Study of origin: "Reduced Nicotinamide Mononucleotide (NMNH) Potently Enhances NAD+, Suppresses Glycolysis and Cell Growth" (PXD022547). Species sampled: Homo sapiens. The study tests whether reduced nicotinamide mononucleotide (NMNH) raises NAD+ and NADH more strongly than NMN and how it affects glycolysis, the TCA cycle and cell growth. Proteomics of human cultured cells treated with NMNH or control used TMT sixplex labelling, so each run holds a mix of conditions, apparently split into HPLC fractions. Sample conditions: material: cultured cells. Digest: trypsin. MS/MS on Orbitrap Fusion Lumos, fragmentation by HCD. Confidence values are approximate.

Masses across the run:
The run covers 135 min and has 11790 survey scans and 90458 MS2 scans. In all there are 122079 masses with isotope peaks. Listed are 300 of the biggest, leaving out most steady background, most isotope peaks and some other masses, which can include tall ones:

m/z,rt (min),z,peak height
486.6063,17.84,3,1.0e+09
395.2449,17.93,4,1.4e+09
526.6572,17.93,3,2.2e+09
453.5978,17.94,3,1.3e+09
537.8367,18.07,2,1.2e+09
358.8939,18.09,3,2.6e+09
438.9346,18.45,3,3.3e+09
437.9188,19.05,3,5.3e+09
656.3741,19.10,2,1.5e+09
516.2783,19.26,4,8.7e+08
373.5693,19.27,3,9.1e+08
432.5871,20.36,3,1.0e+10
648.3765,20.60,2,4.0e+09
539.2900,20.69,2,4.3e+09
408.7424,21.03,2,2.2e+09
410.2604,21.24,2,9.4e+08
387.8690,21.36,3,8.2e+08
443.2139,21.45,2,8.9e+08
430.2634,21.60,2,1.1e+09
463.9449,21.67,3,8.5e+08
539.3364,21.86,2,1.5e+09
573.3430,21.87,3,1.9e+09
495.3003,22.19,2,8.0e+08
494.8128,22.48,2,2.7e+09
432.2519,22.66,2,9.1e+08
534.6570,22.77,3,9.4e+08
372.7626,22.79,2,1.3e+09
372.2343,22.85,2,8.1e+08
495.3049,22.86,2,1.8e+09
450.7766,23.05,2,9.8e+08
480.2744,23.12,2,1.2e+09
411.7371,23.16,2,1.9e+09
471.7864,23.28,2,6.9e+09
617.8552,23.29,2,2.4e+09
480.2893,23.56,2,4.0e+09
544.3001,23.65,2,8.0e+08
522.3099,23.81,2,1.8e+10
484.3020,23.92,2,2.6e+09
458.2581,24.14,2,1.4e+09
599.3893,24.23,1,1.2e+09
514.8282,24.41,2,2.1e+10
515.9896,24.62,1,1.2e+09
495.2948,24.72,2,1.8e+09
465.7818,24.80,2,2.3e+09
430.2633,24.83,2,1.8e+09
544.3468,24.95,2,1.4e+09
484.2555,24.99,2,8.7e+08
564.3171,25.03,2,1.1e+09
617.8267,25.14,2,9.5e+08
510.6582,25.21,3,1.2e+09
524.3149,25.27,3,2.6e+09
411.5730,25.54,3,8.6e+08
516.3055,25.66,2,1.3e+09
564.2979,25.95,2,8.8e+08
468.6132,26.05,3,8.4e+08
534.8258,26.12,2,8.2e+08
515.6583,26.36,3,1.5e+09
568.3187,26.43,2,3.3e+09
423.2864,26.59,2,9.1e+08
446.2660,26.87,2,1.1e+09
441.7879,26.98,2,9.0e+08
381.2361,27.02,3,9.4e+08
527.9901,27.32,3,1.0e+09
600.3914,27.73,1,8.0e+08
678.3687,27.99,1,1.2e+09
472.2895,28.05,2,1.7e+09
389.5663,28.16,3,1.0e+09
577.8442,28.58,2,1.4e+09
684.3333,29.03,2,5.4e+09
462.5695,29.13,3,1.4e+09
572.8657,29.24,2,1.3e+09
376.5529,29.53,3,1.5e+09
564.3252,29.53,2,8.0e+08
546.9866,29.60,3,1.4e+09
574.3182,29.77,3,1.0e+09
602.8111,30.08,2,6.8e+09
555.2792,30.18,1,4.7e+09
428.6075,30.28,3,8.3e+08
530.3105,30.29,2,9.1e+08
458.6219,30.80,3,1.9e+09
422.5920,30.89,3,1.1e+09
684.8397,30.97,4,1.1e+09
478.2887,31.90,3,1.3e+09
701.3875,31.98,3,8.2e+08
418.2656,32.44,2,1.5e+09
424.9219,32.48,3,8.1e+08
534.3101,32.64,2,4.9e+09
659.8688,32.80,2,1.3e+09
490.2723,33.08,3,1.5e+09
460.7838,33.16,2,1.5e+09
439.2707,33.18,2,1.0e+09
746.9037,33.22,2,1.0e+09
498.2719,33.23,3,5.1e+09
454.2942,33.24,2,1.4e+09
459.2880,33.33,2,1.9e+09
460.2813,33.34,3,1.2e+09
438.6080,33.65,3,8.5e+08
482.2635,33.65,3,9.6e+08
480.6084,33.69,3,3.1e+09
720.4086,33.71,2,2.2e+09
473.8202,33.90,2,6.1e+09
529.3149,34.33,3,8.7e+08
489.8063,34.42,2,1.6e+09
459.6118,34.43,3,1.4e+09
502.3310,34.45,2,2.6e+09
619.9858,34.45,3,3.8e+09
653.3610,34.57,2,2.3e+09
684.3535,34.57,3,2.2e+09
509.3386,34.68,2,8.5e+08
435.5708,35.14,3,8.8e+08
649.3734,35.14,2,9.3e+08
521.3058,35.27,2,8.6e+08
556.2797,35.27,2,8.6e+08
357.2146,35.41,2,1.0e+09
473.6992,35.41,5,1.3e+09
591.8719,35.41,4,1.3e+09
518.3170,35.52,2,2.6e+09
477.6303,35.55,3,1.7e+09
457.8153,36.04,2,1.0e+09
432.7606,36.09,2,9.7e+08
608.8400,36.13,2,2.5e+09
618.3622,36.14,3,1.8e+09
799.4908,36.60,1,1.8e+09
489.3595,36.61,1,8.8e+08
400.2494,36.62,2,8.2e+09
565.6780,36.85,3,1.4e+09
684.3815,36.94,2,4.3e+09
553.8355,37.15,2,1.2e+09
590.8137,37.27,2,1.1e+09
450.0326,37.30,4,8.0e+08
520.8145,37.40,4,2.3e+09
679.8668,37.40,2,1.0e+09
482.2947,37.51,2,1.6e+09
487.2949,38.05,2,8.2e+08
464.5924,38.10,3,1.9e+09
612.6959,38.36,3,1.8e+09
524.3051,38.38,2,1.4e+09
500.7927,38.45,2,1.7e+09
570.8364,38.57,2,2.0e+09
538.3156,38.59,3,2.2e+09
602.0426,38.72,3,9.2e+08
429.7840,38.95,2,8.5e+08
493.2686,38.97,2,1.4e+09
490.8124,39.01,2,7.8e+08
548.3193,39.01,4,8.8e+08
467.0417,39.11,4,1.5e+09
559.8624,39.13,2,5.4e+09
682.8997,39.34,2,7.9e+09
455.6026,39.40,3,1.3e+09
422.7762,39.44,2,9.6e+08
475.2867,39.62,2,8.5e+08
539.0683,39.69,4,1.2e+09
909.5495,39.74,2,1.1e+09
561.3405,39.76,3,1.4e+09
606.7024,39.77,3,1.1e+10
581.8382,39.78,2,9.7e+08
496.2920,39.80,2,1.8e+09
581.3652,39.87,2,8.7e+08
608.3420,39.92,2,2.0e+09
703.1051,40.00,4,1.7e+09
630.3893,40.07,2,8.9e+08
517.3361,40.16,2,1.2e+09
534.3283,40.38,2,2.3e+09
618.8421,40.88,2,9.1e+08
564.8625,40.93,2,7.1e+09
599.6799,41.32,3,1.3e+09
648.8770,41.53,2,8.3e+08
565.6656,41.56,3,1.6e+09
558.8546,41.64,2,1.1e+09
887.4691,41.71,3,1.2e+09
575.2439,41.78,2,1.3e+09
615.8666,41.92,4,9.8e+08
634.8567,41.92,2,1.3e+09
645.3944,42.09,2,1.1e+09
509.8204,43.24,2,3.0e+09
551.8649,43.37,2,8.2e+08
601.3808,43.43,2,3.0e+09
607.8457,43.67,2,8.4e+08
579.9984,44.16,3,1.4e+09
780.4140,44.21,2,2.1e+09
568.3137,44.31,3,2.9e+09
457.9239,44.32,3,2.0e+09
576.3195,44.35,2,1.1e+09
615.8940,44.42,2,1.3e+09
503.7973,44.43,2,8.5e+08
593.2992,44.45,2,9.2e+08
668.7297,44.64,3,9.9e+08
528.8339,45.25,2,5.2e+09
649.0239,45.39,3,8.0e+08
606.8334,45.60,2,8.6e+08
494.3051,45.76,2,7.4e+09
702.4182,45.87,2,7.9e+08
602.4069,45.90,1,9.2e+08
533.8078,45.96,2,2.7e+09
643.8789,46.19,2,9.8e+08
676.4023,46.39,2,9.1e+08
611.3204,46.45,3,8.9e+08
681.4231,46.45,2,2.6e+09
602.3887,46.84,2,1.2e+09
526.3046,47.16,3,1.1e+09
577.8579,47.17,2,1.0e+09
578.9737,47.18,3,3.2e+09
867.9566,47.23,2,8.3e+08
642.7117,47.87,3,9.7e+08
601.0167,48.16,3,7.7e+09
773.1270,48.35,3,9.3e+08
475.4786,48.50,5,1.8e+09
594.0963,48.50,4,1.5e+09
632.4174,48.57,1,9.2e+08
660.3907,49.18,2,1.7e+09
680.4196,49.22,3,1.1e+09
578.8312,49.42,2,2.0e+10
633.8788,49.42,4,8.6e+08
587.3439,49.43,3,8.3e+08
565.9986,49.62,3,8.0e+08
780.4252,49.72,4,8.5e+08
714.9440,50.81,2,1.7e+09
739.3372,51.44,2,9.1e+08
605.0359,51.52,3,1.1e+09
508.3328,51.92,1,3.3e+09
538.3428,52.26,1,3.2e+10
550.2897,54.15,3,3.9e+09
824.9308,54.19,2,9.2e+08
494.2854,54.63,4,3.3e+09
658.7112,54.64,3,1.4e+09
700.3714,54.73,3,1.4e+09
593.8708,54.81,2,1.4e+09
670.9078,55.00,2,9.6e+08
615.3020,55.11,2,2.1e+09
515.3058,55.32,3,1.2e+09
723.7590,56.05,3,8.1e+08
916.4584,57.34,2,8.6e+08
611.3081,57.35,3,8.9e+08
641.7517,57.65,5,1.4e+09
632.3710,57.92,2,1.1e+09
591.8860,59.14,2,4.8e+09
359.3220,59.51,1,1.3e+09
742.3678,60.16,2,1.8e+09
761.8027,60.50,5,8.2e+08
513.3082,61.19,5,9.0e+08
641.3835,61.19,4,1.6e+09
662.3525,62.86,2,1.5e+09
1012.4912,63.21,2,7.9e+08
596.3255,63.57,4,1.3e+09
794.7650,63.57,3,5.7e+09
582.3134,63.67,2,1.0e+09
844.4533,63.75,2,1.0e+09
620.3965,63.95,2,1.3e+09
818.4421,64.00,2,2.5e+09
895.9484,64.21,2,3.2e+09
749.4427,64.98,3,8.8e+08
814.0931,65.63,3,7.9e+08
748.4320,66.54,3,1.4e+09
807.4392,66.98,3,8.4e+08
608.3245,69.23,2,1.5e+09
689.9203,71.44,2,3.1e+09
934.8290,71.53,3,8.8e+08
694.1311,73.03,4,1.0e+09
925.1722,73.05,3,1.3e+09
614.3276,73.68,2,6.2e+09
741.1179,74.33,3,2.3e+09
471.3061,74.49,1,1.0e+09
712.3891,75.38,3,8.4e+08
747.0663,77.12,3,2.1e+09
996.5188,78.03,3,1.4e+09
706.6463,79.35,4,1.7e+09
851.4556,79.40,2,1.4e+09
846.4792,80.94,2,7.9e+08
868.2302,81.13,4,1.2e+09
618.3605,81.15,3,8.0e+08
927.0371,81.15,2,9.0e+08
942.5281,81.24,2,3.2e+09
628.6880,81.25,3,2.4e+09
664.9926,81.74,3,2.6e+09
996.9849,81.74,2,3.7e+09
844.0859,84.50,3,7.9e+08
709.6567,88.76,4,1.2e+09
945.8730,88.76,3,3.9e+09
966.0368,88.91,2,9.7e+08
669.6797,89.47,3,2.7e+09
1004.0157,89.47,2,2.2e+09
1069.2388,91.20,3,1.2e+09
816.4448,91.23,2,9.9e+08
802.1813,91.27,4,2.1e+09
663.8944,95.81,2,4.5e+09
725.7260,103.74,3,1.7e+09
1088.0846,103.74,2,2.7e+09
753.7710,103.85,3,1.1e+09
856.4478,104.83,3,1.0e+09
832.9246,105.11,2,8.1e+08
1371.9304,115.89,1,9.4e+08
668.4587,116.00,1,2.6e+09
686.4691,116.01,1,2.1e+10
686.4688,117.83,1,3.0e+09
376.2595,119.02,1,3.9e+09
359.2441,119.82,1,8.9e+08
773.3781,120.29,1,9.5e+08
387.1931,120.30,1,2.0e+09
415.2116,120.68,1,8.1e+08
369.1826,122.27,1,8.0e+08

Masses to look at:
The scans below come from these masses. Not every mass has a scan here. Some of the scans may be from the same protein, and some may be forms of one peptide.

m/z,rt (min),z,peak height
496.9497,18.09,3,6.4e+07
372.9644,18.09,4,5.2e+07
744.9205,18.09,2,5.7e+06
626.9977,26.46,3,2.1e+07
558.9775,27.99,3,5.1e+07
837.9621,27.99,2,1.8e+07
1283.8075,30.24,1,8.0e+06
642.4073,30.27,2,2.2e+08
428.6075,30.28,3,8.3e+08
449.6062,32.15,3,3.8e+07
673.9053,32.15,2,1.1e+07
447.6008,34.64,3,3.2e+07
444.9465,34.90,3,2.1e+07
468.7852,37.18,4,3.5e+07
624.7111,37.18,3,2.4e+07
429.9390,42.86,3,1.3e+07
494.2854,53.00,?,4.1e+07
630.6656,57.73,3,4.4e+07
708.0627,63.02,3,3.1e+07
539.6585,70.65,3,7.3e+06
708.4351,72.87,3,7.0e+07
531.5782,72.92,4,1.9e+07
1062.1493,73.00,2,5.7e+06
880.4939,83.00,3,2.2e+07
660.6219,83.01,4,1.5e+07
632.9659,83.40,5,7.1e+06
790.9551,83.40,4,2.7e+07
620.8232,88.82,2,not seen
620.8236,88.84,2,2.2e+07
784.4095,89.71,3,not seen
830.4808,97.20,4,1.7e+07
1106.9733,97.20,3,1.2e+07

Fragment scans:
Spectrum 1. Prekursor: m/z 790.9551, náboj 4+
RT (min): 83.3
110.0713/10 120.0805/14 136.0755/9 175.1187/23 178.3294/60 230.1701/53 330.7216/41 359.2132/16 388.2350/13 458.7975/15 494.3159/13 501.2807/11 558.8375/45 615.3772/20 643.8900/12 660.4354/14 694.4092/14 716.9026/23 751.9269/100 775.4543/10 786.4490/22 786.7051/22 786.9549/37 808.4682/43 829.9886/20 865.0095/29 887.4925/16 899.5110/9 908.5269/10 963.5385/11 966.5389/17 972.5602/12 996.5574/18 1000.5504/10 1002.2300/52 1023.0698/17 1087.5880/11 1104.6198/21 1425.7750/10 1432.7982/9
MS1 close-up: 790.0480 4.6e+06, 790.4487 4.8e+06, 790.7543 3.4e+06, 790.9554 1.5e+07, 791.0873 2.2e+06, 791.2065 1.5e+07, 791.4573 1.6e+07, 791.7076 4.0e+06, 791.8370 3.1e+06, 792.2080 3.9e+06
ID: (tmt)-ESLK(tmt)AELGTDLLSQLSLEDQK(tmt)R
Posterior probability: 99%
Fragment annotation: 175.1187 -> y1, 230.1701 -> whole tag, 330.7216 -> y3++, 359.2132 -> b1, 388.2350 -> y4++, 458.7975 -> b4++, 494.3159 -> b5++, 558.8375 -> b6++, 615.3772 -> b7++, 643.8900 -> b8++, 660.4354 -> y3, 694.4092 -> b9++, 716.9026 -> y10++, 751.9269 -> b10++, 786.4490 -> prec-H2O++++, 786.7051 -> prec-NH3++++, 786.9549 -> prec-NH3++++ isotope, 808.4682 -> b11++, 829.9886 -> y12++, 865.0095 -> b12++, 887.4925 -> y13++, 908.5269 -> b13++, 966.5389 -> y15++, 972.5602 -> b14++, 1023.0698 -> y16++, 1087.5880 -> y17++, 1104.6198 -> y7, 1432.7982 -> y10

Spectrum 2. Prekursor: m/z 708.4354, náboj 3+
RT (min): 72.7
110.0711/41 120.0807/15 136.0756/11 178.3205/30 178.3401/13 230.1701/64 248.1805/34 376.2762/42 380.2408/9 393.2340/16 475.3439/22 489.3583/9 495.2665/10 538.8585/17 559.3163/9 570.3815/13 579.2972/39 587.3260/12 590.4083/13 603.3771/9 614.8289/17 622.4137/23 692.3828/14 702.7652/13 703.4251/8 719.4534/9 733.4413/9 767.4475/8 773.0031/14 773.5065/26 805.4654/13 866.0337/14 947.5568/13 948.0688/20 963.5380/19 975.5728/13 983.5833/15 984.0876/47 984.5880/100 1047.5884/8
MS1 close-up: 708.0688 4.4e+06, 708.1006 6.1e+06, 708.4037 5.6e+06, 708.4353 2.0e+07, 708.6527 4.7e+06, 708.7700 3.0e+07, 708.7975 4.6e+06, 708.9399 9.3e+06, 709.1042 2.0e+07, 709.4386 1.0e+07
ID: (tmt)-YADLLLEK(tmt)ETLK(tmt)
Posterior probability: 99%
Fragment annotation: 136.0756 -> imm(Y), 230.1701 -> whole tag, 376.2762 -> y1, 393.2340 -> b1, 489.3583 -> y2, 538.8585 -> y5++, 579.2972 -> b3, 590.4083 -> y3, 603.3771 -> y6++, 692.3828 -> b4, 702.7652 -> prec-NH3+++, 719.4534 -> y4, 767.4475 -> b9++, 773.0031 -> y9++, 805.4654 -> b5, 866.0337 -> y11++, 1047.5884 -> b7

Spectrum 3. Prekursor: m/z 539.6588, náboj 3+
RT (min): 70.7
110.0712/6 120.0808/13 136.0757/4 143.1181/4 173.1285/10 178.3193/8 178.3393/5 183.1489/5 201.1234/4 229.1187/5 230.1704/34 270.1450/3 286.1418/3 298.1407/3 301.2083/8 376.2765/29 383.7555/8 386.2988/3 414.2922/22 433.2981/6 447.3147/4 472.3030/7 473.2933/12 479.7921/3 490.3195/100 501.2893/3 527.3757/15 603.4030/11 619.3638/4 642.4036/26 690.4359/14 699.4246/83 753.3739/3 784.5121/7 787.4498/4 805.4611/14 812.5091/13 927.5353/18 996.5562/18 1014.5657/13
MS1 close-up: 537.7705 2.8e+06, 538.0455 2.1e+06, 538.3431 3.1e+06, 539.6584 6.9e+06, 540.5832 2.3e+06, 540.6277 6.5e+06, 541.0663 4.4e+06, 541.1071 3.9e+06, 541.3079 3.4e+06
ID: (tmt)-AILN(deam)GIDSINK(tmt)
Posterior probability: 99%
Fragment annotation: 173.1285 -> SI-CO internal, 201.1234 -> SI internal, 229.1187 -> LN(deam) internal, 230.1704 -> whole tag, 286.1418 -> LN(deam)G internal, 301.2083 -> b1, 376.2765 -> y1, 386.2988 -> a2, 414.2922 -> b2, 473.2933 -> y2-NH3, 490.3195 -> y2, 527.3757 -> b3, 603.4030 -> y3, 642.4036 -> b4, 690.4359 -> y4, 699.4246 -> b5, 784.5121 -> a6, 787.4498 -> y5-H2O, 805.4611 -> y5, 812.5091 -> b6, 927.5353 -> b7, 996.5562 -> b8-H2O, 1014.5657 -> b8

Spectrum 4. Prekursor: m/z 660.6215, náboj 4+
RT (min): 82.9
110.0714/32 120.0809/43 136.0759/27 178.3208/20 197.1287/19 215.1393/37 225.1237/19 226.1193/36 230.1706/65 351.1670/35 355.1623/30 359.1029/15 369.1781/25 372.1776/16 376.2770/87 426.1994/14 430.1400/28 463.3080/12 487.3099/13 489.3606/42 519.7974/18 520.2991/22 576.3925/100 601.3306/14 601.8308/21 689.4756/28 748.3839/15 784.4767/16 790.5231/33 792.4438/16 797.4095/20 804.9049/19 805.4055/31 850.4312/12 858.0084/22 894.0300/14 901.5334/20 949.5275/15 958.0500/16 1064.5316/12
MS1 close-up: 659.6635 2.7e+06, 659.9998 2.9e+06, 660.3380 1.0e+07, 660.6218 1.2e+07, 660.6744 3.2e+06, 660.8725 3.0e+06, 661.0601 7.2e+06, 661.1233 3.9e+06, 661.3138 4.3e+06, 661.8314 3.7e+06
ID: ELGSLPQEAFEK(tmt)YQTLSLK(tmt)
Posterior probability: 90%
Fragment annotation: 120.0809 -> imm(F), 136.0759 -> imm(Y), 215.1393 -> a2, 225.1237 -> b2-H2O, 226.1193 -> PQ internal, 230.1706 -> whole tag, 355.1623 -> PQE internal, 369.1781 -> b4-H2O, 376.2770 -> y1, 426.1994 -> PQEA internal, 487.3099 -> EK(tmt) internal, 489.3606 -> y2, 576.3925 -> y3, 689.4756 -> y4, 784.4767 -> y9++, 790.5231 -> y5, 858.0084 -> y10++, 958.0500 -> y12++

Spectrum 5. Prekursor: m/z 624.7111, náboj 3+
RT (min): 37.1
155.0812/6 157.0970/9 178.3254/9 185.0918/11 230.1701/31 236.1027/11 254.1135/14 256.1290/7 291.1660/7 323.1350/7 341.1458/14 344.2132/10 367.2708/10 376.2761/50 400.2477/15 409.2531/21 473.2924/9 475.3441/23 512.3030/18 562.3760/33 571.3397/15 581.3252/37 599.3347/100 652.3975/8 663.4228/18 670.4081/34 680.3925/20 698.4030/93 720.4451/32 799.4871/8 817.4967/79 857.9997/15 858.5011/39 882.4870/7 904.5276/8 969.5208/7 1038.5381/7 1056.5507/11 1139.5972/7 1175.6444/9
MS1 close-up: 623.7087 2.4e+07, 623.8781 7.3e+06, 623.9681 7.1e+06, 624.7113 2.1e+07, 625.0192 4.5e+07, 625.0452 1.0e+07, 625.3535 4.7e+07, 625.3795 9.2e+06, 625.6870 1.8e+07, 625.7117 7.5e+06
ID: K(tmt)DQYFLDK(tmt)K(tmt)
Posterior probability: 45%
Fragment annotation: 230.1701 -> whole tag, 367.2708 -> y2++, 376.2761 -> y1, 473.2924 -> b2, 1139.5972 -> b7

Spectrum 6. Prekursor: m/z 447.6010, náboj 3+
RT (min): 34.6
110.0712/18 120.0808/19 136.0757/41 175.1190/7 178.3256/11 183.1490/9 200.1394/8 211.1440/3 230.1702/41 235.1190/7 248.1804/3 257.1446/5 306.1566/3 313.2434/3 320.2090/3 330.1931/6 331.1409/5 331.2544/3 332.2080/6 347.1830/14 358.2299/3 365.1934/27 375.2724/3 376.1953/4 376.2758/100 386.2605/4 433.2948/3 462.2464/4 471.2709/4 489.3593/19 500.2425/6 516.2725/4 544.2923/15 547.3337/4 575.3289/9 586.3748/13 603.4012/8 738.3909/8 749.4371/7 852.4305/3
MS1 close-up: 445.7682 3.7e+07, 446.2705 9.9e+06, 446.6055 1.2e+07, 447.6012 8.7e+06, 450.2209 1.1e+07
ID: NIHPIYNIK(tmt)
Posterior probability: 99%
Fragment annotation: 110.0712 -> imm(H), 136.0757 -> imm(Y), 183.1490 -> PI-CO internal, 200.1394 -> a2, 211.1440 -> PI internal, 230.1702 -> whole tag, 235.1190 -> HP internal, 347.1830 -> b3-H2O, 365.1934 -> b3, 376.2758 -> y1, 462.2464 -> b4, 489.3593 -> y2, 547.3337 -> a5, 575.3289 -> b5, 586.3748 -> y3-NH3, 603.4012 -> y3, 738.3909 -> b6, 749.4371 -> y4-NH3, 852.4305 -> b7

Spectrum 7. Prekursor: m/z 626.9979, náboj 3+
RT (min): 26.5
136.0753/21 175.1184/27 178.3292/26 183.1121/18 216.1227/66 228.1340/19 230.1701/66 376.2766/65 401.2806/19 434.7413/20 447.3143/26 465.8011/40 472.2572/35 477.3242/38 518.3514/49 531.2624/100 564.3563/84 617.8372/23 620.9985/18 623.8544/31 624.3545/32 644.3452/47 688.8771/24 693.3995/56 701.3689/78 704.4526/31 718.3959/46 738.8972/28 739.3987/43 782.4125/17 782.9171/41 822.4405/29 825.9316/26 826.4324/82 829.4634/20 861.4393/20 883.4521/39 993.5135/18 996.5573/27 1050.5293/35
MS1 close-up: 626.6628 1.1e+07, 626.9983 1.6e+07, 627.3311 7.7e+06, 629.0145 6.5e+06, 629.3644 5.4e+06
ID: ADDLGK(tmt)GGNEESTK(tmt)
Posterior probability: 99%
Fragment annotation: 230.1701 -> whole tag, 376.2766 -> y1, 434.7413 -> b7-H2O++, 472.2572 -> b8++, 477.3242 -> y2, 564.3563 -> y3, 620.9985 -> prec-H2O+++, 693.3995 -> y4, 822.4405 -> y5, 829.4634 -> b6, 993.5135 -> y7, 1050.5293 -> y8

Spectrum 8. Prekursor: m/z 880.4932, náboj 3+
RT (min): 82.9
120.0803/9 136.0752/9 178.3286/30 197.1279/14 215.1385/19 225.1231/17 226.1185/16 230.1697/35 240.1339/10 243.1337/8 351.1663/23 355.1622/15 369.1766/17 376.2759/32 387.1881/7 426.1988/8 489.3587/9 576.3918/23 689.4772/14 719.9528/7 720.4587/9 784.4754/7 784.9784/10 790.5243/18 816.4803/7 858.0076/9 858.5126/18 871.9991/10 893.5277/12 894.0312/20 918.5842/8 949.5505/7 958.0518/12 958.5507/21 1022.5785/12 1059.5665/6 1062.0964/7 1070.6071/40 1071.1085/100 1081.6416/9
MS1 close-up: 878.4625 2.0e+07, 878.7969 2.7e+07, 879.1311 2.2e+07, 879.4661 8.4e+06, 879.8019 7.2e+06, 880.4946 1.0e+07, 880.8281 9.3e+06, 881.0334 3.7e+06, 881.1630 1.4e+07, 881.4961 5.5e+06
The same neutral mass as scan 4, at another charge and at about the same time. Shared peaks include that scan's y1, y2, y3, y4, y5, y9++, y10++ and y12++.
ID: ELGSLPQEAFEK(tmt)YQTLSLK(tmt)
Posterior probability: 99%
Fragment annotation: 120.0803 -> imm(F), 136.0752 -> imm(Y), 215.1385 -> a2, 225.1231 -> b2-H2O, 226.1185 -> PQ internal, 230.1697 -> whole tag, 243.1337 -> b2, 355.1622 -> PQE internal, 369.1766 -> b4-H2O, 376.2759 -> y1, 387.1881 -> b4, 426.1988 -> PQEA internal, 489.3587 -> y2, 576.3918 -> y3, 689.4772 -> y4, 719.9528 -> y8++, 720.4587 -> y8++ isotope, 784.4754 -> y9++, 784.9784 -> y9++ isotope, 790.5243 -> y5, 858.0076 -> y10++, 893.5277 -> y11++, 894.0312 -> y11++ isotope, 918.5842 -> y6, 958.0518 -> y12++, 958.5507 -> y12++ isotope, 1062.0964 -> y14-NH3++, 1070.6071 -> y14++, 1071.1085 -> y14++ isotope, 1081.6416 -> y7

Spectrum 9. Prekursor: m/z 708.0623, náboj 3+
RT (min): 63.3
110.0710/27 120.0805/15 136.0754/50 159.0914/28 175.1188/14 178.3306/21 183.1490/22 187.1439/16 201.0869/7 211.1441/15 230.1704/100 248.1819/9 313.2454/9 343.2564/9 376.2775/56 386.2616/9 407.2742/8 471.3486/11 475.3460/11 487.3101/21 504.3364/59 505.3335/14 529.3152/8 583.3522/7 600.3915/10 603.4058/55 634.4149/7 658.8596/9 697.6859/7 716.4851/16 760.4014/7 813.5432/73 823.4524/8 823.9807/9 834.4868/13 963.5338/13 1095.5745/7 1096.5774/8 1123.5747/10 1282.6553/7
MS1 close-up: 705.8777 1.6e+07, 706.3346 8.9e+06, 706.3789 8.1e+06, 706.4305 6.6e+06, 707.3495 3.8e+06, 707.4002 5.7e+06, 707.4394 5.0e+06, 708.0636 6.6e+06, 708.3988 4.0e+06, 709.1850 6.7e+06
ID: EAYLK(tmt)EC(cam)WPLVQK(tmt)
Posterior probability: 99%
Fragment annotation: 136.0754 -> imm(Y), 159.0914 -> imm(W), 183.1490 -> PL-CO internal, 201.0869 -> b2, 211.1441 -> PL internal, 230.1704 -> whole tag, 376.2775 -> y1, 407.2742 -> y5++, 471.3486 -> LK(tmt) internal, 487.3101 -> y2-NH3, 504.3364 -> y2, 600.3915 -> LK(tmt)E internal, 603.4058 -> y3, 634.4149 -> YLK(tmt) internal, 716.4851 -> y4, 760.4014 -> b10++, 813.5432 -> y5, 834.4868 -> b5, 963.5338 -> b6, 1095.5745 -> a7, 1096.5774 -> a7 isotope, 1123.5747 -> b7

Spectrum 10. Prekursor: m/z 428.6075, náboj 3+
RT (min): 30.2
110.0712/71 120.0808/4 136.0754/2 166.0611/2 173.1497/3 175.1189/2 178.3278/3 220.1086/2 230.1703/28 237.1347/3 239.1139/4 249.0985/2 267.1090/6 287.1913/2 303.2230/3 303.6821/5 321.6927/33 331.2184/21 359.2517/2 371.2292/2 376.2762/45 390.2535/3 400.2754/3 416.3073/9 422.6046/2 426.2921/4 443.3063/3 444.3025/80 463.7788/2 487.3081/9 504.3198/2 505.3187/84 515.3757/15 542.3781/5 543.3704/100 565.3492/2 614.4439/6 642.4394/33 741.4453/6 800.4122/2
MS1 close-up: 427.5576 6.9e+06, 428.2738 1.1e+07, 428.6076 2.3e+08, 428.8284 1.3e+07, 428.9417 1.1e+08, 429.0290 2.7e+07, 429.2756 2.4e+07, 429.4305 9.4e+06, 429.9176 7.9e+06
ID: (tmt)-TLVVHEK(tmt)
Posterior probability: 99%
Fragment annotation: 110.0712 -> imm(H), 230.1703 -> whole tag, 237.1347 -> VH internal, 239.1139 -> HE-CO internal, 249.0985 -> HE-H2O internal, 267.1090 -> HE internal, 303.2230 -> a1, 321.6927 -> y3++, 331.2184 -> b1, 359.2517 -> y1-NH3, 371.2292 -> y4++, 376.2762 -> y1, 390.2535 -> b5++, 416.3073 -> a2, 422.6046 -> prec-H2O+++, 426.2921 -> b2-H2O, 444.3025 -> b2, 487.3081 -> y2-H2O, 505.3187 -> y2, 515.3757 -> a3, 543.3704 -> b3, 614.4439 -> a4, 642.4394 -> b4, 741.4453 -> y4

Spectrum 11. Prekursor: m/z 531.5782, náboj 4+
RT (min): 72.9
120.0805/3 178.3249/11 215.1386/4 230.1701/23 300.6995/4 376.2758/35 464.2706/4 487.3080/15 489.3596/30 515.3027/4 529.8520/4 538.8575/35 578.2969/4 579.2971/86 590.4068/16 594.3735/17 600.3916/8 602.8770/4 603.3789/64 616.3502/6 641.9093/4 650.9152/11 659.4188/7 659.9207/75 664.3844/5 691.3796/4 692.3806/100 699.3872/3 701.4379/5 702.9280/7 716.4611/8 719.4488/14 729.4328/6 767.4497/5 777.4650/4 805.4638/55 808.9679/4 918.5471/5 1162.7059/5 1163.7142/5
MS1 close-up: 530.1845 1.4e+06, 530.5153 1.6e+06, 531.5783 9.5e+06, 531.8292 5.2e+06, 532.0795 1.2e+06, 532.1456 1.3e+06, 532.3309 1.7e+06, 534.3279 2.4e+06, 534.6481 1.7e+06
Same neutral mass as scan 2, in a different charge state and at about the same time. The peaks in common include scan 2's b5, b9++, y1, y2, y3, y4, y5++ and y6++.
ID: (tmt)-YADLLLEK(tmt)ETLK(tmt)
Posterior probability: 99%
Fragment annotation: 215.1386 -> TL internal, 230.1701 -> whole tag, 376.2758 -> y1, 464.2706 -> b2, 487.3080 -> EK(tmt) internal, 489.3596 -> y2, 529.8520 -> y5-H2O++, 538.8575 -> y5++, 579.2971 -> b3, 590.4068 -> y3, 594.3735 -> y6-H2O++, 600.3916 -> LEK(tmt) internal, 603.3789 -> y6++, 616.3502 -> EK(tmt)E internal, 650.9152 -> y7-H2O++, 659.9207 -> y7++, 664.3844 -> a4, 692.3806 -> b4, 701.4379 -> y4-H2O, 702.9280 -> b8++, 716.4611 -> y8++, 719.4488 -> y4, 729.4328 -> LEK(tmt)E internal, 767.4497 -> b9++, 777.4650 -> a5, 805.4638 -> b5, 808.9679 -> b10-H2O++, 918.5471 -> b6

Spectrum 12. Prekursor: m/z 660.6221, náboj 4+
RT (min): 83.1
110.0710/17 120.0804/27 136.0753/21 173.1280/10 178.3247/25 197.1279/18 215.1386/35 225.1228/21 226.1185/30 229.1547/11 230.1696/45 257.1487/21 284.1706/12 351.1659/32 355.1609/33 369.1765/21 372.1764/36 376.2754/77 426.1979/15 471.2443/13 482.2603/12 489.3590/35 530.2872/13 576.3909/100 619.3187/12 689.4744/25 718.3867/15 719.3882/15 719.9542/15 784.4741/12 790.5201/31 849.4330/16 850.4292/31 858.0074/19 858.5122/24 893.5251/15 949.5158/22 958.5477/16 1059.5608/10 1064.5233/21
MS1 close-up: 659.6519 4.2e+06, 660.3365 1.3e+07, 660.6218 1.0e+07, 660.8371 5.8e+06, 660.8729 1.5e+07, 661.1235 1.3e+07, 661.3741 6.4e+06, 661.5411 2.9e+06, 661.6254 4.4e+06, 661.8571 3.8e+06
The same neutral mass as scan 8, in a different charge state and at about the same time. Recurring here: that scan's y2, y3, y4, y5, y8++, y9++, y10++ and y11++.
ID: ELGSLPQEAFEK(tmt)YQTLSLK(tmt)
Posterior probability: 99%
Fragment annotation: 120.0804 -> imm(F), 136.0753 -> imm(Y), 215.1386 -> a2, 225.1228 -> b2-H2O, 226.1185 -> PQ internal, 230.1696 -> whole tag, 355.1609 -> PQE internal, 369.1765 -> b4-H2O, 376.2754 -> y1, 426.1979 -> PQEA internal, 482.2603 -> b5-H2O, 489.3590 -> y2, 576.3909 -> y3, 689.4744 -> y4, 719.9542 -> y8++, 784.4741 -> y9++, 790.5201 -> y5, 858.0074 -> y10++, 858.5122 -> y10++ isotope, 893.5251 -> y11++

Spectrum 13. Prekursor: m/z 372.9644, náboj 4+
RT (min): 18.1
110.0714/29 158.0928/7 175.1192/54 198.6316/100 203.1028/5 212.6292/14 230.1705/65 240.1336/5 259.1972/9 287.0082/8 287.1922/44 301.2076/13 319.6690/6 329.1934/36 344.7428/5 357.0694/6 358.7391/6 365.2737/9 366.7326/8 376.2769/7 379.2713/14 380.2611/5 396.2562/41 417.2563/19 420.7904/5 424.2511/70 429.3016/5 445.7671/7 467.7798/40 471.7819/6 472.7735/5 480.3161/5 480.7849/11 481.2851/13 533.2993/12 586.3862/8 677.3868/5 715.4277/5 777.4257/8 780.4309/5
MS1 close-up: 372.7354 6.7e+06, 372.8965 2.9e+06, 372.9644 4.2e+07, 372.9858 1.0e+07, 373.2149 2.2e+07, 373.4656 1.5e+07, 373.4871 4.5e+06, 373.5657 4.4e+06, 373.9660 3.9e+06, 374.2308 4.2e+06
ID: (tmt)-GHMTTEAK(tmt)R
Posterior probability: 99%
Fragment annotation: 110.0714 -> imm(H), 158.0928 -> y1-NH3, 175.1192 -> y1, 203.1028 -> TT internal, 212.6292 -> b2++, 230.1705 -> whole tag, 259.1972 -> a1, 287.1922 -> b1, 319.6690 -> b4-H2O++, 366.7326 -> y4++, 396.2562 -> a2, 417.2563 -> y5++, 424.2511 -> b2, 429.3016 -> AK(tmt) internal, 467.7798 -> y6++, 533.2993 -> y7++, 586.3862 -> y3-NH3, 715.4277 -> y4-NH3

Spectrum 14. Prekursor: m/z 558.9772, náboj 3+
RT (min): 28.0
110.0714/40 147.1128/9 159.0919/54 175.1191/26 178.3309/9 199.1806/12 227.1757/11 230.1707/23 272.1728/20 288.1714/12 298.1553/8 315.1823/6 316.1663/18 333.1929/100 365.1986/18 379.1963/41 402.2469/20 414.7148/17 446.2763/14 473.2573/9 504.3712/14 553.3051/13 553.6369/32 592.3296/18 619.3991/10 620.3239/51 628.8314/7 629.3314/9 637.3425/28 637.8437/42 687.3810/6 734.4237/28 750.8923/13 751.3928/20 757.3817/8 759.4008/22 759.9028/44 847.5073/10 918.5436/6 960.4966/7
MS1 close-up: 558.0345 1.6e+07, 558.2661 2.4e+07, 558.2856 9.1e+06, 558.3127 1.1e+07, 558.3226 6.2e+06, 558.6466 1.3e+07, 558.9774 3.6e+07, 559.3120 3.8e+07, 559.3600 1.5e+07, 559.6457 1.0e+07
ID: RLEC(cam)LK(tmt)EDVQR
Posterior probability: 25%
Fragment annotation: 175.1191 -> y1, 230.1707 -> whole tag, 402.2469 -> y3, 553.3051 -> prec-NH3+++, 628.8314 -> b8-NH3++, 629.3314 -> b8-NH3++ isotope, 637.3425 -> b8++, 637.8437 -> b8++ isotope, 751.3928 -> y10-NH3++, 759.9028 -> y10++

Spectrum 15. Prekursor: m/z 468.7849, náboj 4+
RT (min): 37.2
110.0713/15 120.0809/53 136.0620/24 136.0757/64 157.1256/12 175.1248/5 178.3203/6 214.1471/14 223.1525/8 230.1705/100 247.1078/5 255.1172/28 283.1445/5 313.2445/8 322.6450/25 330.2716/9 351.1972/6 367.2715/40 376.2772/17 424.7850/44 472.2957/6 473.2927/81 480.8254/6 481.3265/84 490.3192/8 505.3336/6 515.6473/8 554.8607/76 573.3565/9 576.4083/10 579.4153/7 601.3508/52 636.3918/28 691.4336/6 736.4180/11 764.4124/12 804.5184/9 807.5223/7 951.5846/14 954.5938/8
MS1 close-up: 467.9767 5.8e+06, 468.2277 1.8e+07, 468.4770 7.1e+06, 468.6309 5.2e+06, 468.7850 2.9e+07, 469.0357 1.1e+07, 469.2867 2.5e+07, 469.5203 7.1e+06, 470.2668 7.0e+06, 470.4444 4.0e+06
ID: K(tmt)DQYFLDK(tmt)K(tmt)
Posterior probability: 98%
Fragment annotation: 120.0809 -> imm(F), 136.0757 -> imm(Y), 230.1705 -> whole tag, 330.2716 -> a1, 367.2715 -> y2++, 376.2772 -> y1, 424.7850 -> y3++, 473.2927 -> b2, 481.3265 -> y4++, 554.8607 -> y5++, 573.3565 -> a3, 601.3508 -> b3, 636.3918 -> y6++, 736.4180 -> a4, 764.4124 -> b4

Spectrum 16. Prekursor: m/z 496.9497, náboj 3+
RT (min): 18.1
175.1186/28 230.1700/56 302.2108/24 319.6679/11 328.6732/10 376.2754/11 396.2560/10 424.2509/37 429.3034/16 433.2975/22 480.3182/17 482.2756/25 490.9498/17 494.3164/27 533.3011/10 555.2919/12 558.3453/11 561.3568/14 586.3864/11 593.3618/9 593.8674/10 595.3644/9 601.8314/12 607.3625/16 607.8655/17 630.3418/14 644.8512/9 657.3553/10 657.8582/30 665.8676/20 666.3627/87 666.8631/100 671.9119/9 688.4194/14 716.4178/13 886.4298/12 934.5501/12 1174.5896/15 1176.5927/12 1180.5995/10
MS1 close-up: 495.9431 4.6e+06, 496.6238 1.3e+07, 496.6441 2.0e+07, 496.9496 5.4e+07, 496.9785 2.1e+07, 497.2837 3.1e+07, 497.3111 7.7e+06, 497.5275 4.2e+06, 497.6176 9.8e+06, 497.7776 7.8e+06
Same neutral mass as scan 13, at another charge and at about the same time. The peaks in common include scan 13's b2, y1 and y7++.
ID: (tmt)-GHMTTEAK(tmt)R
Posterior probability: 99%
Fragment annotation: 175.1186 -> y1, 230.1700 -> whole tag, 302.2108 -> y3++, 319.6679 -> b4-H2O++, 328.6732 -> b4++, 396.2560 -> a2, 424.2509 -> b2, 490.9498 -> prec-H2O+++, 533.3011 -> y7++, 555.2919 -> b3, 558.3453 -> EAK(tmt) internal, 586.3864 -> y3-NH3, 601.8314 -> y8++, 886.4298 -> b6, 934.5501 -> y6

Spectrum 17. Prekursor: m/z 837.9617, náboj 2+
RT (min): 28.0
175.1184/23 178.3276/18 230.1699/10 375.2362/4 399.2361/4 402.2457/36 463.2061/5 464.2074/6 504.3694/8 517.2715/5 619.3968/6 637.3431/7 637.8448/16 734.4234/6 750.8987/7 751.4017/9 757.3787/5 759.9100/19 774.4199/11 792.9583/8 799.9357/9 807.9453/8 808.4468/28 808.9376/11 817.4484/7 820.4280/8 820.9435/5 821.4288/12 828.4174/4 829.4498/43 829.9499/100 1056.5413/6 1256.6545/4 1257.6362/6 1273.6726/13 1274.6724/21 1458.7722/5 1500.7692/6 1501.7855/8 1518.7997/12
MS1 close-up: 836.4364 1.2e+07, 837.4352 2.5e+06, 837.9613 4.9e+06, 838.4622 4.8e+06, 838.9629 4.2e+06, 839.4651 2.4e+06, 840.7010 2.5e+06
ID: RLEC(cam)LK(tmt)EDVQR
Posterior probability: 99%
Fragment annotation: 175.1184 -> y1, 230.1699 -> whole tag, 399.2361 -> b3, 402.2457 -> y3, 517.2715 -> y4, 637.3431 -> b8++, 750.8987 -> b10++, 751.4017 -> y10-NH3++, 759.9100 -> y10++, 829.4498 -> prec-NH3++, 1256.6545 -> b8-NH3, 1273.6726 -> b8, 1501.7855 -> y10-NH3, 1518.7997 -> y10

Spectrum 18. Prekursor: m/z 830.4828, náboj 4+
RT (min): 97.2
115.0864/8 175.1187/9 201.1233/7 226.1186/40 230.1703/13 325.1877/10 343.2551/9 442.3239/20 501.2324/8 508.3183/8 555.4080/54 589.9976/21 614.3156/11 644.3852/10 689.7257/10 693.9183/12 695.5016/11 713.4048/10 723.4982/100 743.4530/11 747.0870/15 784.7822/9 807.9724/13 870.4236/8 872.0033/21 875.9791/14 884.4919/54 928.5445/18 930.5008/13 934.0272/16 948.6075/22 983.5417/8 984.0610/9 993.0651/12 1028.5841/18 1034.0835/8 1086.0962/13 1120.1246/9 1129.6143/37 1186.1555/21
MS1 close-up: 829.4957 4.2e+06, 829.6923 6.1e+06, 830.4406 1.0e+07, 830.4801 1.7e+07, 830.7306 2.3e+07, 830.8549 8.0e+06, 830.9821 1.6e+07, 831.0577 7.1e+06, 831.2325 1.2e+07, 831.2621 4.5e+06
ID: (tmt)-LVLPAPQISDAELQEVVK(tmt)VGQASEIAR
Posterior probability: 99%
Fragment annotation: 175.1187 -> y1, 201.1233 -> IS internal, 226.1186 -> PQ internal, 230.1703 -> whole tag, 343.2551 -> b1, 442.3239 -> b2, 555.4080 -> b3, 644.3852 -> y10++, 693.9183 -> y11++, 695.5016 -> a5, 723.4982 -> b5, 743.4530 -> y12++, 807.9724 -> y13++, 872.0033 -> y14++, 928.5445 -> y15++, 930.5008 -> y9, 948.6075 -> b7, 984.0610 -> y16-H2O++, 993.0651 -> y16++, 1028.5841 -> y17++, 1086.0962 -> y18++, 1129.6143 -> y19++, 1186.1555 -> y20++

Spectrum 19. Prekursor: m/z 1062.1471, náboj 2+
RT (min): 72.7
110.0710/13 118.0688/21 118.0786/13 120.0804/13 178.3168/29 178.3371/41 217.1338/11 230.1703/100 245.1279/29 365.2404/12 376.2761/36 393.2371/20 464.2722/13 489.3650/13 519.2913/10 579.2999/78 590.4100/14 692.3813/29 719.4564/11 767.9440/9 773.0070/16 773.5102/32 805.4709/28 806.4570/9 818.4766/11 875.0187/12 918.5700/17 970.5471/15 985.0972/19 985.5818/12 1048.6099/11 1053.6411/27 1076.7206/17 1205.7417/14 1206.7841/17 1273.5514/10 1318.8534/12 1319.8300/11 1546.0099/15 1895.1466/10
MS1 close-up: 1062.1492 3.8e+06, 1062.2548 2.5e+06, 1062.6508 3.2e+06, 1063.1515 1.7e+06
The same neutral mass as scan 11, in a different charge state and at about the same time. The peaks in common include that scan's b2, b3, b4, b5, y1, y2, y3 and y4.
ID: (tmt)-YADLLLEK(tmt)ETLK(tmt)
Posterior probability: 99%
Fragment annotation: 230.1703 -> whole tag, 365.2404 -> a1, 376.2761 -> y1, 393.2371 -> b1, 464.2722 -> b2, 489.3650 -> y2, 579.2999 -> b3, 590.4100 -> y3, 692.3813 -> b4, 719.4564 -> y4, 773.0070 -> y9++, 805.4709 -> b5, 1053.6411 -> prec-NH3++, 1076.7206 -> y5, 1205.7417 -> y6, 1318.8534 -> y7

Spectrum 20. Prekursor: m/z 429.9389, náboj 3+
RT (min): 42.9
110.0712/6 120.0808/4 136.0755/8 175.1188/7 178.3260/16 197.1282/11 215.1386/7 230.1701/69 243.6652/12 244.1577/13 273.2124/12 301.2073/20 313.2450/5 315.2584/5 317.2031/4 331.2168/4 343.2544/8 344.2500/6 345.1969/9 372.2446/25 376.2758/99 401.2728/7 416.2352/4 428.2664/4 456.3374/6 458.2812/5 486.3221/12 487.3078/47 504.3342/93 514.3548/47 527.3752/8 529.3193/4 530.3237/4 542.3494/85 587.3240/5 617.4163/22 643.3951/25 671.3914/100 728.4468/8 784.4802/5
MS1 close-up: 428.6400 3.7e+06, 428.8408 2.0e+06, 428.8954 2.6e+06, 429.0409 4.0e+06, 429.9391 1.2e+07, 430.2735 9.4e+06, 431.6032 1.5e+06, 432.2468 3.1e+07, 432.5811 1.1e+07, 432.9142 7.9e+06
ID: (tmt)-AAGIEIQK(tmt)
Posterior probability: 99%
Fragment annotation: 230.1701 -> whole tag, 244.1577 -> y2-NH3++, 273.2124 -> a1, 301.2073 -> b1, 344.2500 -> a2, 372.2446 -> b2, 376.2758 -> y1, 401.2728 -> a3, 486.3221 -> y2-H2O, 487.3078 -> y2-NH3, 504.3342 -> y2, 514.3548 -> a4, 542.3494 -> b4, 617.4163 -> y3, 643.3951 -> a5, 671.3914 -> b5, 728.4468 -> y4-H2O, 784.4802 -> b6

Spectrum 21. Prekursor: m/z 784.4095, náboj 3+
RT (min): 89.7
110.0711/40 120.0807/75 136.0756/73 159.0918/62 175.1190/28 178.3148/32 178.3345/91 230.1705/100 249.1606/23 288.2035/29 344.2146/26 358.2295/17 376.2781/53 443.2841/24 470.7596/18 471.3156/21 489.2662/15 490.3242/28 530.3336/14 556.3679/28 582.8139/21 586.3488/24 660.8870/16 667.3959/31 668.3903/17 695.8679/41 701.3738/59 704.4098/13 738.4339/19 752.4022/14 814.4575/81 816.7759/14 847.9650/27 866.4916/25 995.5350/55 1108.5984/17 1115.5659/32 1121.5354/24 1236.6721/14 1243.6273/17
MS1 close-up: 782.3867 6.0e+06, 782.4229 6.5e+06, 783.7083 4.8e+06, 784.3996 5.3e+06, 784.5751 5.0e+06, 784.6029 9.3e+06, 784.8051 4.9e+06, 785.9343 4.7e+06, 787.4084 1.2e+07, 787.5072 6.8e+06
ID: (tmt)-QLN(deam)DLWDQIEQAHLELR
Posterior probability: 99%
Fragment annotation: 110.0711 -> imm(H), 159.0918 -> imm(W), 175.1190 -> y1, 230.1705 -> whole tag, 288.2035 -> y2, 358.2295 -> b1, 471.3156 -> b2, 489.2662 -> y8-H2O++, 530.3336 -> y4, 586.3488 -> b3, 667.3959 -> y5, 701.3738 -> b4, 738.4339 -> y6, 814.4575 -> b5, 866.4916 -> y7, 995.5350 -> y8, 1115.5659 -> b7, 1236.6721 -> y10, 1243.6273 -> b8

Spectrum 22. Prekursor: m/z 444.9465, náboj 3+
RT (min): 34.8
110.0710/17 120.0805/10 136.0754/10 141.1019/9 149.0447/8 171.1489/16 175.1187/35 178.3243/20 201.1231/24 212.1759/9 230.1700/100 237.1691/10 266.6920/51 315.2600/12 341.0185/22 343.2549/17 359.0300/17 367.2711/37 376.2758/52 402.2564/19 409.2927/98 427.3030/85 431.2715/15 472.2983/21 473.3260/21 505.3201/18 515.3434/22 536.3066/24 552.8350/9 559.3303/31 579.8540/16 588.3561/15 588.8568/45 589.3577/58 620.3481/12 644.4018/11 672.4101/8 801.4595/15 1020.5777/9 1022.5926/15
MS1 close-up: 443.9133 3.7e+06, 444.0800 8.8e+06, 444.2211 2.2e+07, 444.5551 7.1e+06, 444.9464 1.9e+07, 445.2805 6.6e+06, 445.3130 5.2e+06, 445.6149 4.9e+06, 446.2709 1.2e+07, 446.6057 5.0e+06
ID: (tmt)-IESLEK(tmt)R
Posterior probability: 95%
Alternatives: (tmt)-LESELRK(tmt) [5%]
The fragments do not clearly separate these candidates.
Fragment annotation (best match): 175.1187 -> y1, 230.1700 -> whole tag, 266.6920 -> y2++, 315.2600 -> a1, 343.2549 -> b1, 431.2715 -> y5++, 472.2983 -> b2, 515.3434 -> y2-NH3, 559.3303 -> b3, 579.8540 -> b6++, 644.4018 -> y3-NH3, 672.4101 -> b4, 801.4595 -> b5

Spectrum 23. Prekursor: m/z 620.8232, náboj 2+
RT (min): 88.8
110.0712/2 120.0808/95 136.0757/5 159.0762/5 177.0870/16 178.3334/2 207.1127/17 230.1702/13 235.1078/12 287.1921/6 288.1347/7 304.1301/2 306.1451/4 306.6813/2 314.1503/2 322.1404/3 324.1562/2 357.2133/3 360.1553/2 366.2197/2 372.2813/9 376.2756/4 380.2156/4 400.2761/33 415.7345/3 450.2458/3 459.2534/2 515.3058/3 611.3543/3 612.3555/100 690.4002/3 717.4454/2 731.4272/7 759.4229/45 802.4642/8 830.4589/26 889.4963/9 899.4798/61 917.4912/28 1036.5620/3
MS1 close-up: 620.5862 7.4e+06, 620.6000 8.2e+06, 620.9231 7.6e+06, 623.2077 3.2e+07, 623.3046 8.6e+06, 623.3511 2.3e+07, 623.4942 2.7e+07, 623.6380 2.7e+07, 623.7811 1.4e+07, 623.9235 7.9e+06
ID: (tmt)-GLPDFASFSA
Posterior probability: 99%
Fragment annotation: 120.0808 -> imm(F), 159.0762 -> y2-H2O, 177.0870 -> y2, 207.1127 -> SF-CO internal, 230.1702 -> whole tag, 235.1078 -> SF internal, 287.1921 -> b1, 304.1301 -> SFS-H2O internal, 306.1451 -> y3-H2O, 322.1404 -> SFS internal, 324.1562 -> y3, 360.1553 -> PDF internal, 372.2813 -> a2, 400.2761 -> b2, 612.3555 -> b4, 731.4272 -> a5, 759.4229 -> b5, 802.4642 -> a6, 830.4589 -> b6, 889.4963 -> a7, 899.4798 -> b7-H2O, 917.4912 -> b7

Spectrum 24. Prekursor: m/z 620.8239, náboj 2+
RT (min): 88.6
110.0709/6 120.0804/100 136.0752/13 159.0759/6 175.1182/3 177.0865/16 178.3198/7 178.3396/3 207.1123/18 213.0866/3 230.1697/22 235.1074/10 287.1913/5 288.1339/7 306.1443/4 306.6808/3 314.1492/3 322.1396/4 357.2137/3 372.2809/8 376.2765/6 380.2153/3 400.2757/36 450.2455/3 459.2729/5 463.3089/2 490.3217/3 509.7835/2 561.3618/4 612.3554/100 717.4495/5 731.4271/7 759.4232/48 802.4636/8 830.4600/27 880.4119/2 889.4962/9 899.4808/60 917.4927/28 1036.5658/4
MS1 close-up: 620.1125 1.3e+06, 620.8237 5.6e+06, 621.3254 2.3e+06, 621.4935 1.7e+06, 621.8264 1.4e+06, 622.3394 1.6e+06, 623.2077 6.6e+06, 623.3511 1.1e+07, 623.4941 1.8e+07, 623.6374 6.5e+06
Same precursor as scan 23 and at about the same time. The peaks in common include scan 23's b1, b2, b4, b5, b6, b7 and y2.
ID: (tmt)-GLPDFASFSA
Posterior probability: 99%
Fragment annotation: 120.0804 -> imm(F), 159.0759 -> y2-H2O, 177.0865 -> y2, 207.1123 -> SF-CO internal, 213.0866 -> PD internal, 230.1697 -> whole tag, 235.1074 -> SF internal, 287.1913 -> b1, 306.1443 -> y3-H2O, 322.1396 -> SFS internal, 372.2809 -> a2, 400.2757 -> b2, 612.3554 -> b4, 731.4271 -> a5, 759.4232 -> b5, 802.4636 -> a6, 830.4600 -> b6, 889.4962 -> a7, 899.4808 -> b7-H2O, 917.4927 -> b7

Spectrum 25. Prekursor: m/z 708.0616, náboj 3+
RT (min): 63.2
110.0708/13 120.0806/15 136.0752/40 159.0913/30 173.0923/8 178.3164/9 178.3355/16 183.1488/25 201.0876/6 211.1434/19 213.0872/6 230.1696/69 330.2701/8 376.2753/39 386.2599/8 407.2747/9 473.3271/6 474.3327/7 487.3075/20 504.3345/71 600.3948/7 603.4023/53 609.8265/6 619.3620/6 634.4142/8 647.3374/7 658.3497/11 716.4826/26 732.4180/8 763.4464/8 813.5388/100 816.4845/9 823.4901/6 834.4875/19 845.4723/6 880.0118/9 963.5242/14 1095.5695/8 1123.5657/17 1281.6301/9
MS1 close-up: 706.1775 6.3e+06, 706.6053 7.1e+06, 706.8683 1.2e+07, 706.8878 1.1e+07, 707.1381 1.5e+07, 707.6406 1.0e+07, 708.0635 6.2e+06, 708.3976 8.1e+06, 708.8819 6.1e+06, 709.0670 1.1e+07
Same precursor as scan 9 and at about the same time. Shared peaks include that scan's b6, b7, y1, y2, y3, y4, y5 and y5++.
ID: EAYLK(tmt)EC(cam)WPLVQK(tmt)
Posterior probability: 99%
Fragment annotation: 136.0752 -> imm(Y), 159.0913 -> imm(W), 173.0923 -> a2, 183.1488 -> PL-CO internal, 201.0876 -> b2, 211.1434 -> PL internal, 230.1696 -> whole tag, 376.2753 -> y1, 407.2747 -> y5++, 487.3075 -> y2-NH3, 504.3345 -> y2, 600.3948 -> LK(tmt)E internal, 603.4023 -> y3, 634.4142 -> YLK(tmt) internal, 647.3374 -> K(tmt)EC(cam) internal, 716.4826 -> y4, 813.5388 -> y5, 816.4845 -> b5-H2O, 823.4901 -> y9++, 834.4875 -> b5, 880.0118 -> y10++, 963.5242 -> b6, 1095.5695 -> a7, 1123.5657 -> b7

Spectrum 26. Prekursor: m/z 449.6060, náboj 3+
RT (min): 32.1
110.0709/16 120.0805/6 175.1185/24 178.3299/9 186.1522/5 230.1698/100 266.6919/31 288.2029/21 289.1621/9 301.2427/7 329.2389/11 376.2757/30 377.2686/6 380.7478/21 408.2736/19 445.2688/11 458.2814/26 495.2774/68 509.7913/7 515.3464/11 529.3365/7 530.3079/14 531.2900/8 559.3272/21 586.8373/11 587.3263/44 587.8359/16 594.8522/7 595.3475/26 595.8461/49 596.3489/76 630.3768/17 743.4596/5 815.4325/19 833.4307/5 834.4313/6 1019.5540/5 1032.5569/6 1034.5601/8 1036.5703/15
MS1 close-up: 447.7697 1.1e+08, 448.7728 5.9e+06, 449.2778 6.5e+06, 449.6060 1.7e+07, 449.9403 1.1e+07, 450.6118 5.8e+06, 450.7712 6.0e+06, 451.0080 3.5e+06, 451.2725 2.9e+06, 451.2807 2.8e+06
ID: (tmt)-VEELDRK(tmt)
Posterior probability: 99%
Fragment annotation: 230.1698 -> whole tag, 266.6919 -> y2++, 301.2427 -> a1, 329.2389 -> b1, 376.2757 -> y1, 380.7478 -> y4++, 445.2688 -> y5++, 458.2814 -> b2, 509.7913 -> y6++, 515.3464 -> y2-NH3, 559.3272 -> a3, 587.3263 -> b3, 630.3768 -> y3-NH3, 743.4596 -> y4-NH3, 815.4325 -> b5

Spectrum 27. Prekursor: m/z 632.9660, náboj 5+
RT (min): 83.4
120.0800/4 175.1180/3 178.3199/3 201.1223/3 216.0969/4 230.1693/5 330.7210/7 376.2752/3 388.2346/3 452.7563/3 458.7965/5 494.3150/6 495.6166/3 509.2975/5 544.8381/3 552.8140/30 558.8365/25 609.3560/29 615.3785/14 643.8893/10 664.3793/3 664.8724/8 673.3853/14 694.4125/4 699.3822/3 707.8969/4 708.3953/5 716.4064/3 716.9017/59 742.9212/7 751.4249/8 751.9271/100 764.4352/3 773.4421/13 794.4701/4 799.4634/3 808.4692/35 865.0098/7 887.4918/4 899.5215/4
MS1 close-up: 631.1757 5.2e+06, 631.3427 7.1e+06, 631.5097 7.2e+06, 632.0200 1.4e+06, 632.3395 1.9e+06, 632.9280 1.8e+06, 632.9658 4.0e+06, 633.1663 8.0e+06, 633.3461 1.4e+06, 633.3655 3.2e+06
Same neutral mass as scan 1, in a different charge state and at about the same time. The peaks in common include scan 1's b10++, b11++, b12++, y1, y3++, y4++, y10++ and y13++.
ID: (tmt)-ESLK(tmt)AELGTDLLSQLSLEDQK(tmt)R
Posterior probability: 99%
Fragment annotation: 175.1180 -> y1, 201.1223 -> SL internal, 216.0969 -> SQ internal, 230.1693 -> whole tag, 330.7210 -> y3++, 388.2346 -> y4++, 452.7563 -> y5++, 458.7965 -> b4++, 494.3150 -> b5++, 509.2975 -> y6++, 552.8140 -> y7++, 558.8365 -> b6++, 609.3560 -> y8++, 615.3785 -> b7++, 643.8893 -> b8++, 664.3793 -> y9-H2O++, 664.8724 -> y9-NH3++, 673.3853 -> y9++, 694.4125 -> b9++, 707.8969 -> y10-H2O++, 708.3953 -> y10-H2O++ isotope, 716.9017 -> y10++, 742.9212 -> b10-H2O++, 751.9271 -> b10++, 764.4352 -> y11-H2O++, 773.4421 -> y11++, 799.4634 -> b11-H2O++, 808.4692 -> b11++, 865.0098 -> b12++, 887.4918 -> y13++, 899.5215 -> b13-H2O++

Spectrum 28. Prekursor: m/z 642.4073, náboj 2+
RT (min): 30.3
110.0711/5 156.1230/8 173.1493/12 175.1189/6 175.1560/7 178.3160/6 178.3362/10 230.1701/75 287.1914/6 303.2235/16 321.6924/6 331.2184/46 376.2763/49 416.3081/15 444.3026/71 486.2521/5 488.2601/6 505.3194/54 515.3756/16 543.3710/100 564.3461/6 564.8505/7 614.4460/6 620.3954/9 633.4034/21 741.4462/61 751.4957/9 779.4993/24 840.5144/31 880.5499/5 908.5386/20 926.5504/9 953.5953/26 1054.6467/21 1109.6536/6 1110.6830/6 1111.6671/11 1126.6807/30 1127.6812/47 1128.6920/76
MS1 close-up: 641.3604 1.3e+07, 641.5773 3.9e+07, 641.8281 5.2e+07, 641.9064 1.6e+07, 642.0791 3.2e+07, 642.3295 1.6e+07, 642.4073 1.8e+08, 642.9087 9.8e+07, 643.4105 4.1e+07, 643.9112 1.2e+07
Same neutral mass as scan 10, at another charge and at about the same time. Recurring here: scan 10's b1, b2, b3, y1, y2 and y4.
ID: (tmt)-TLVVHEK(tmt)
Posterior probability: 90%
Fragment annotation: 110.0711 -> imm(H), 230.1701 -> whole tag, 303.2235 -> a1, 331.2184 -> b1, 376.2763 -> y1, 416.3081 -> a2, 444.3026 -> b2, 505.3194 -> y2, 515.3756 -> a3, 543.3710 -> b3, 633.4034 -> prec-H2O++, 741.4462 -> y4, 779.4993 -> b5, 840.5144 -> y5, 880.5499 -> a6, 908.5386 -> b6, 953.5953 -> y6

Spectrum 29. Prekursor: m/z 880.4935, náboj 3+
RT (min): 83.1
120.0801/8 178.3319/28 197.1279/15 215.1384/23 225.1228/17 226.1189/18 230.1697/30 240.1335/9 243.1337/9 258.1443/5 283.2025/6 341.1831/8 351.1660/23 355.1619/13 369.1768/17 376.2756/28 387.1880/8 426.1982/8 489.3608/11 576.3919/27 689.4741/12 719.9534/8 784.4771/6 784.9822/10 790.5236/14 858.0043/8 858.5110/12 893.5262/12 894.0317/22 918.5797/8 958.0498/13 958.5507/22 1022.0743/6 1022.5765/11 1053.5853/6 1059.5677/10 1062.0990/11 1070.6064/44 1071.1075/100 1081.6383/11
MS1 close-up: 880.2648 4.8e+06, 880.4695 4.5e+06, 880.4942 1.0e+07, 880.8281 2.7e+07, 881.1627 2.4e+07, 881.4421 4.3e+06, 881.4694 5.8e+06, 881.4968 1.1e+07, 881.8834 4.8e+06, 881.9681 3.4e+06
Same neutral mass as scan 12, at another charge and at about the same time. Recurring here: scan 12's y2, y3, y4, y5, y8++, y9++, y10++ and y11++.
ID: ELGSLPQEAFEK(tmt)YQTLSLK(tmt)
Posterior probability: 99%
Fragment annotation: 120.0801 -> imm(F), 215.1384 -> a2, 225.1228 -> b2-H2O, 226.1189 -> PQ internal, 230.1697 -> whole tag, 240.1335 -> LGS-H2O internal, 243.1337 -> b2, 258.1443 -> LGS internal, 355.1619 -> PQE internal, 369.1768 -> b4-H2O, 376.2756 -> y1, 387.1880 -> b4, 426.1982 -> PQEA internal, 489.3608 -> y2, 576.3919 -> y3, 689.4741 -> y4, 719.9534 -> y8++, 784.4771 -> y9++, 784.9822 -> y9++ isotope, 790.5236 -> y5, 858.0043 -> y10++, 858.5110 -> y10++ isotope, 893.5262 -> y11++, 894.0317 -> y11++ isotope, 918.5797 -> y6, 958.0498 -> y12++, 958.5507 -> y12++ isotope, 1022.0743 -> y13++, 1022.5765 -> y13++ isotope, 1062.0990 -> y14-NH3++, 1070.6064 -> y14++, 1071.1075 -> y14++ isotope, 1081.6383 -> y7

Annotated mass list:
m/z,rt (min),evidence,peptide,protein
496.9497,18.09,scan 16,(tmt)-GHMTTEAK(tmt)R,CDC5L
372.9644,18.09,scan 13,(tmt)-GHMTTEAK(tmt)R,CDC5L
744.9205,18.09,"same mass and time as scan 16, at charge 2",(tmt)-GHMTTEAK(tmt)R,CDC5L
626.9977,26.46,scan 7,ADDLGK(tmt)GGNEESTK(tmt),SOD1
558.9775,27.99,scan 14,RLEC(cam)LK(tmt)EDVQR (only a guess),"CDC5L, if the peptide is right"
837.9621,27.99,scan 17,RLEC(cam)LK(tmt)EDVQR,CDC5L
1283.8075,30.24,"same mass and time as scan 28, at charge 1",(tmt)-TLVVHEK(tmt),SOD1
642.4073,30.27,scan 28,(tmt)-TLVVHEK(tmt),SOD1
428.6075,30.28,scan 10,(tmt)-TLVVHEK(tmt),SOD1
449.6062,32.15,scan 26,(tmt)-VEELDRK(tmt),SMC3
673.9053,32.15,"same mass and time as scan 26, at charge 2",(tmt)-VEELDRK(tmt),SMC3
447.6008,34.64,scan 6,NIHPIYNIK(tmt),KRR1
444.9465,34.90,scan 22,(tmt)-IESLEK(tmt)R,CDC5L
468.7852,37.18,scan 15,K(tmt)DQYFLDK(tmt)K(tmt),SMC3
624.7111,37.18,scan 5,K(tmt)DQYFLDK(tmt)K(tmt) (only a guess),"SMC3, if the peptide is right"
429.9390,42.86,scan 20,(tmt)-AAGIEIQK(tmt),CDC5L
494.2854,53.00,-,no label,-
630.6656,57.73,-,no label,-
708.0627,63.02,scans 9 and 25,EAYLK(tmt)EC(cam)WPLVQK(tmt),KRR1
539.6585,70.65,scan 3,(tmt)-AILN(deam)GIDSINK(tmt),SMC3
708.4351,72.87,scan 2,(tmt)-YADLLLEK(tmt)ETLK(tmt),CDC5L
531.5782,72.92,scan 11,(tmt)-YADLLLEK(tmt)ETLK(tmt),CDC5L
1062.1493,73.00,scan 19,(tmt)-YADLLLEK(tmt)ETLK(tmt),CDC5L
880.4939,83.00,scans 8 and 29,ELGSLPQEAFEK(tmt)YQTLSLK(tmt),SMC3
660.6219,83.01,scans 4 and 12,ELGSLPQEAFEK(tmt)YQTLSLK(tmt),SMC3
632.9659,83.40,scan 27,(tmt)-ESLK(tmt)AELGTDLLSQLSLEDQK(tmt)R,SMC3
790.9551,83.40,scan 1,(tmt)-ESLK(tmt)AELGTDLLSQLSLEDQK(tmt)R,SMC3
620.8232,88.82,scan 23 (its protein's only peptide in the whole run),(tmt)-GLPDFASFSA,DECR2 (rests on one peptide)
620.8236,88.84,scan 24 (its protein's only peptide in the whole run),(tmt)-GLPDFASFSA,DECR2 (rests on one peptide)
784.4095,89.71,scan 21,(tmt)-QLN(deam)DLWDQIEQAHLELR,CDC5L
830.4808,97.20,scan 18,(tmt)-LVLPAPQISDAELQEVVK(tmt)VGQASEIAR,CDC5L
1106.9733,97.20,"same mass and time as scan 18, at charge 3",(tmt)-LVLPAPQISDAELQEVVK(tmt)VGQASEIAR,CDC5L

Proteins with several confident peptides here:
- Scans 1, 3, 4, 8, 12, 15, 26, 27 and 29: 5 peptides of Structural maintenance of chromosomes protein 3 (SMC3, Q9UQE7). These scans cover residues 106-114, 448-454, 504-514, 775-796 and 945-963 of its 1217 residues. Scan 5 may belong here too.
- Scans 2, 11, 13, 16, 17, 18, 19, 20, 21 and 22: 7 peptides of Cell division cycle 5-like protein (CDC5L, Q99459). These scans cover residues 193-200, 295-321, 689-695, 701-709, 734-750, 766-776 and 788-799 of its 802 residues. Scan 14 may belong here too.
- Scans 6, 9 and 25: 2 peptides of KRR1 small subunit processome component homolog (KRR1, Q13601). These scans cover residues 69-81 and 212-220 of its 381 residues.
- Scans 7, 10 and 28: 2 peptides of Superoxide dismutase [Cu-Zn] (SOD1, P00441). These scans cover residues 117-137 of its 154 residues.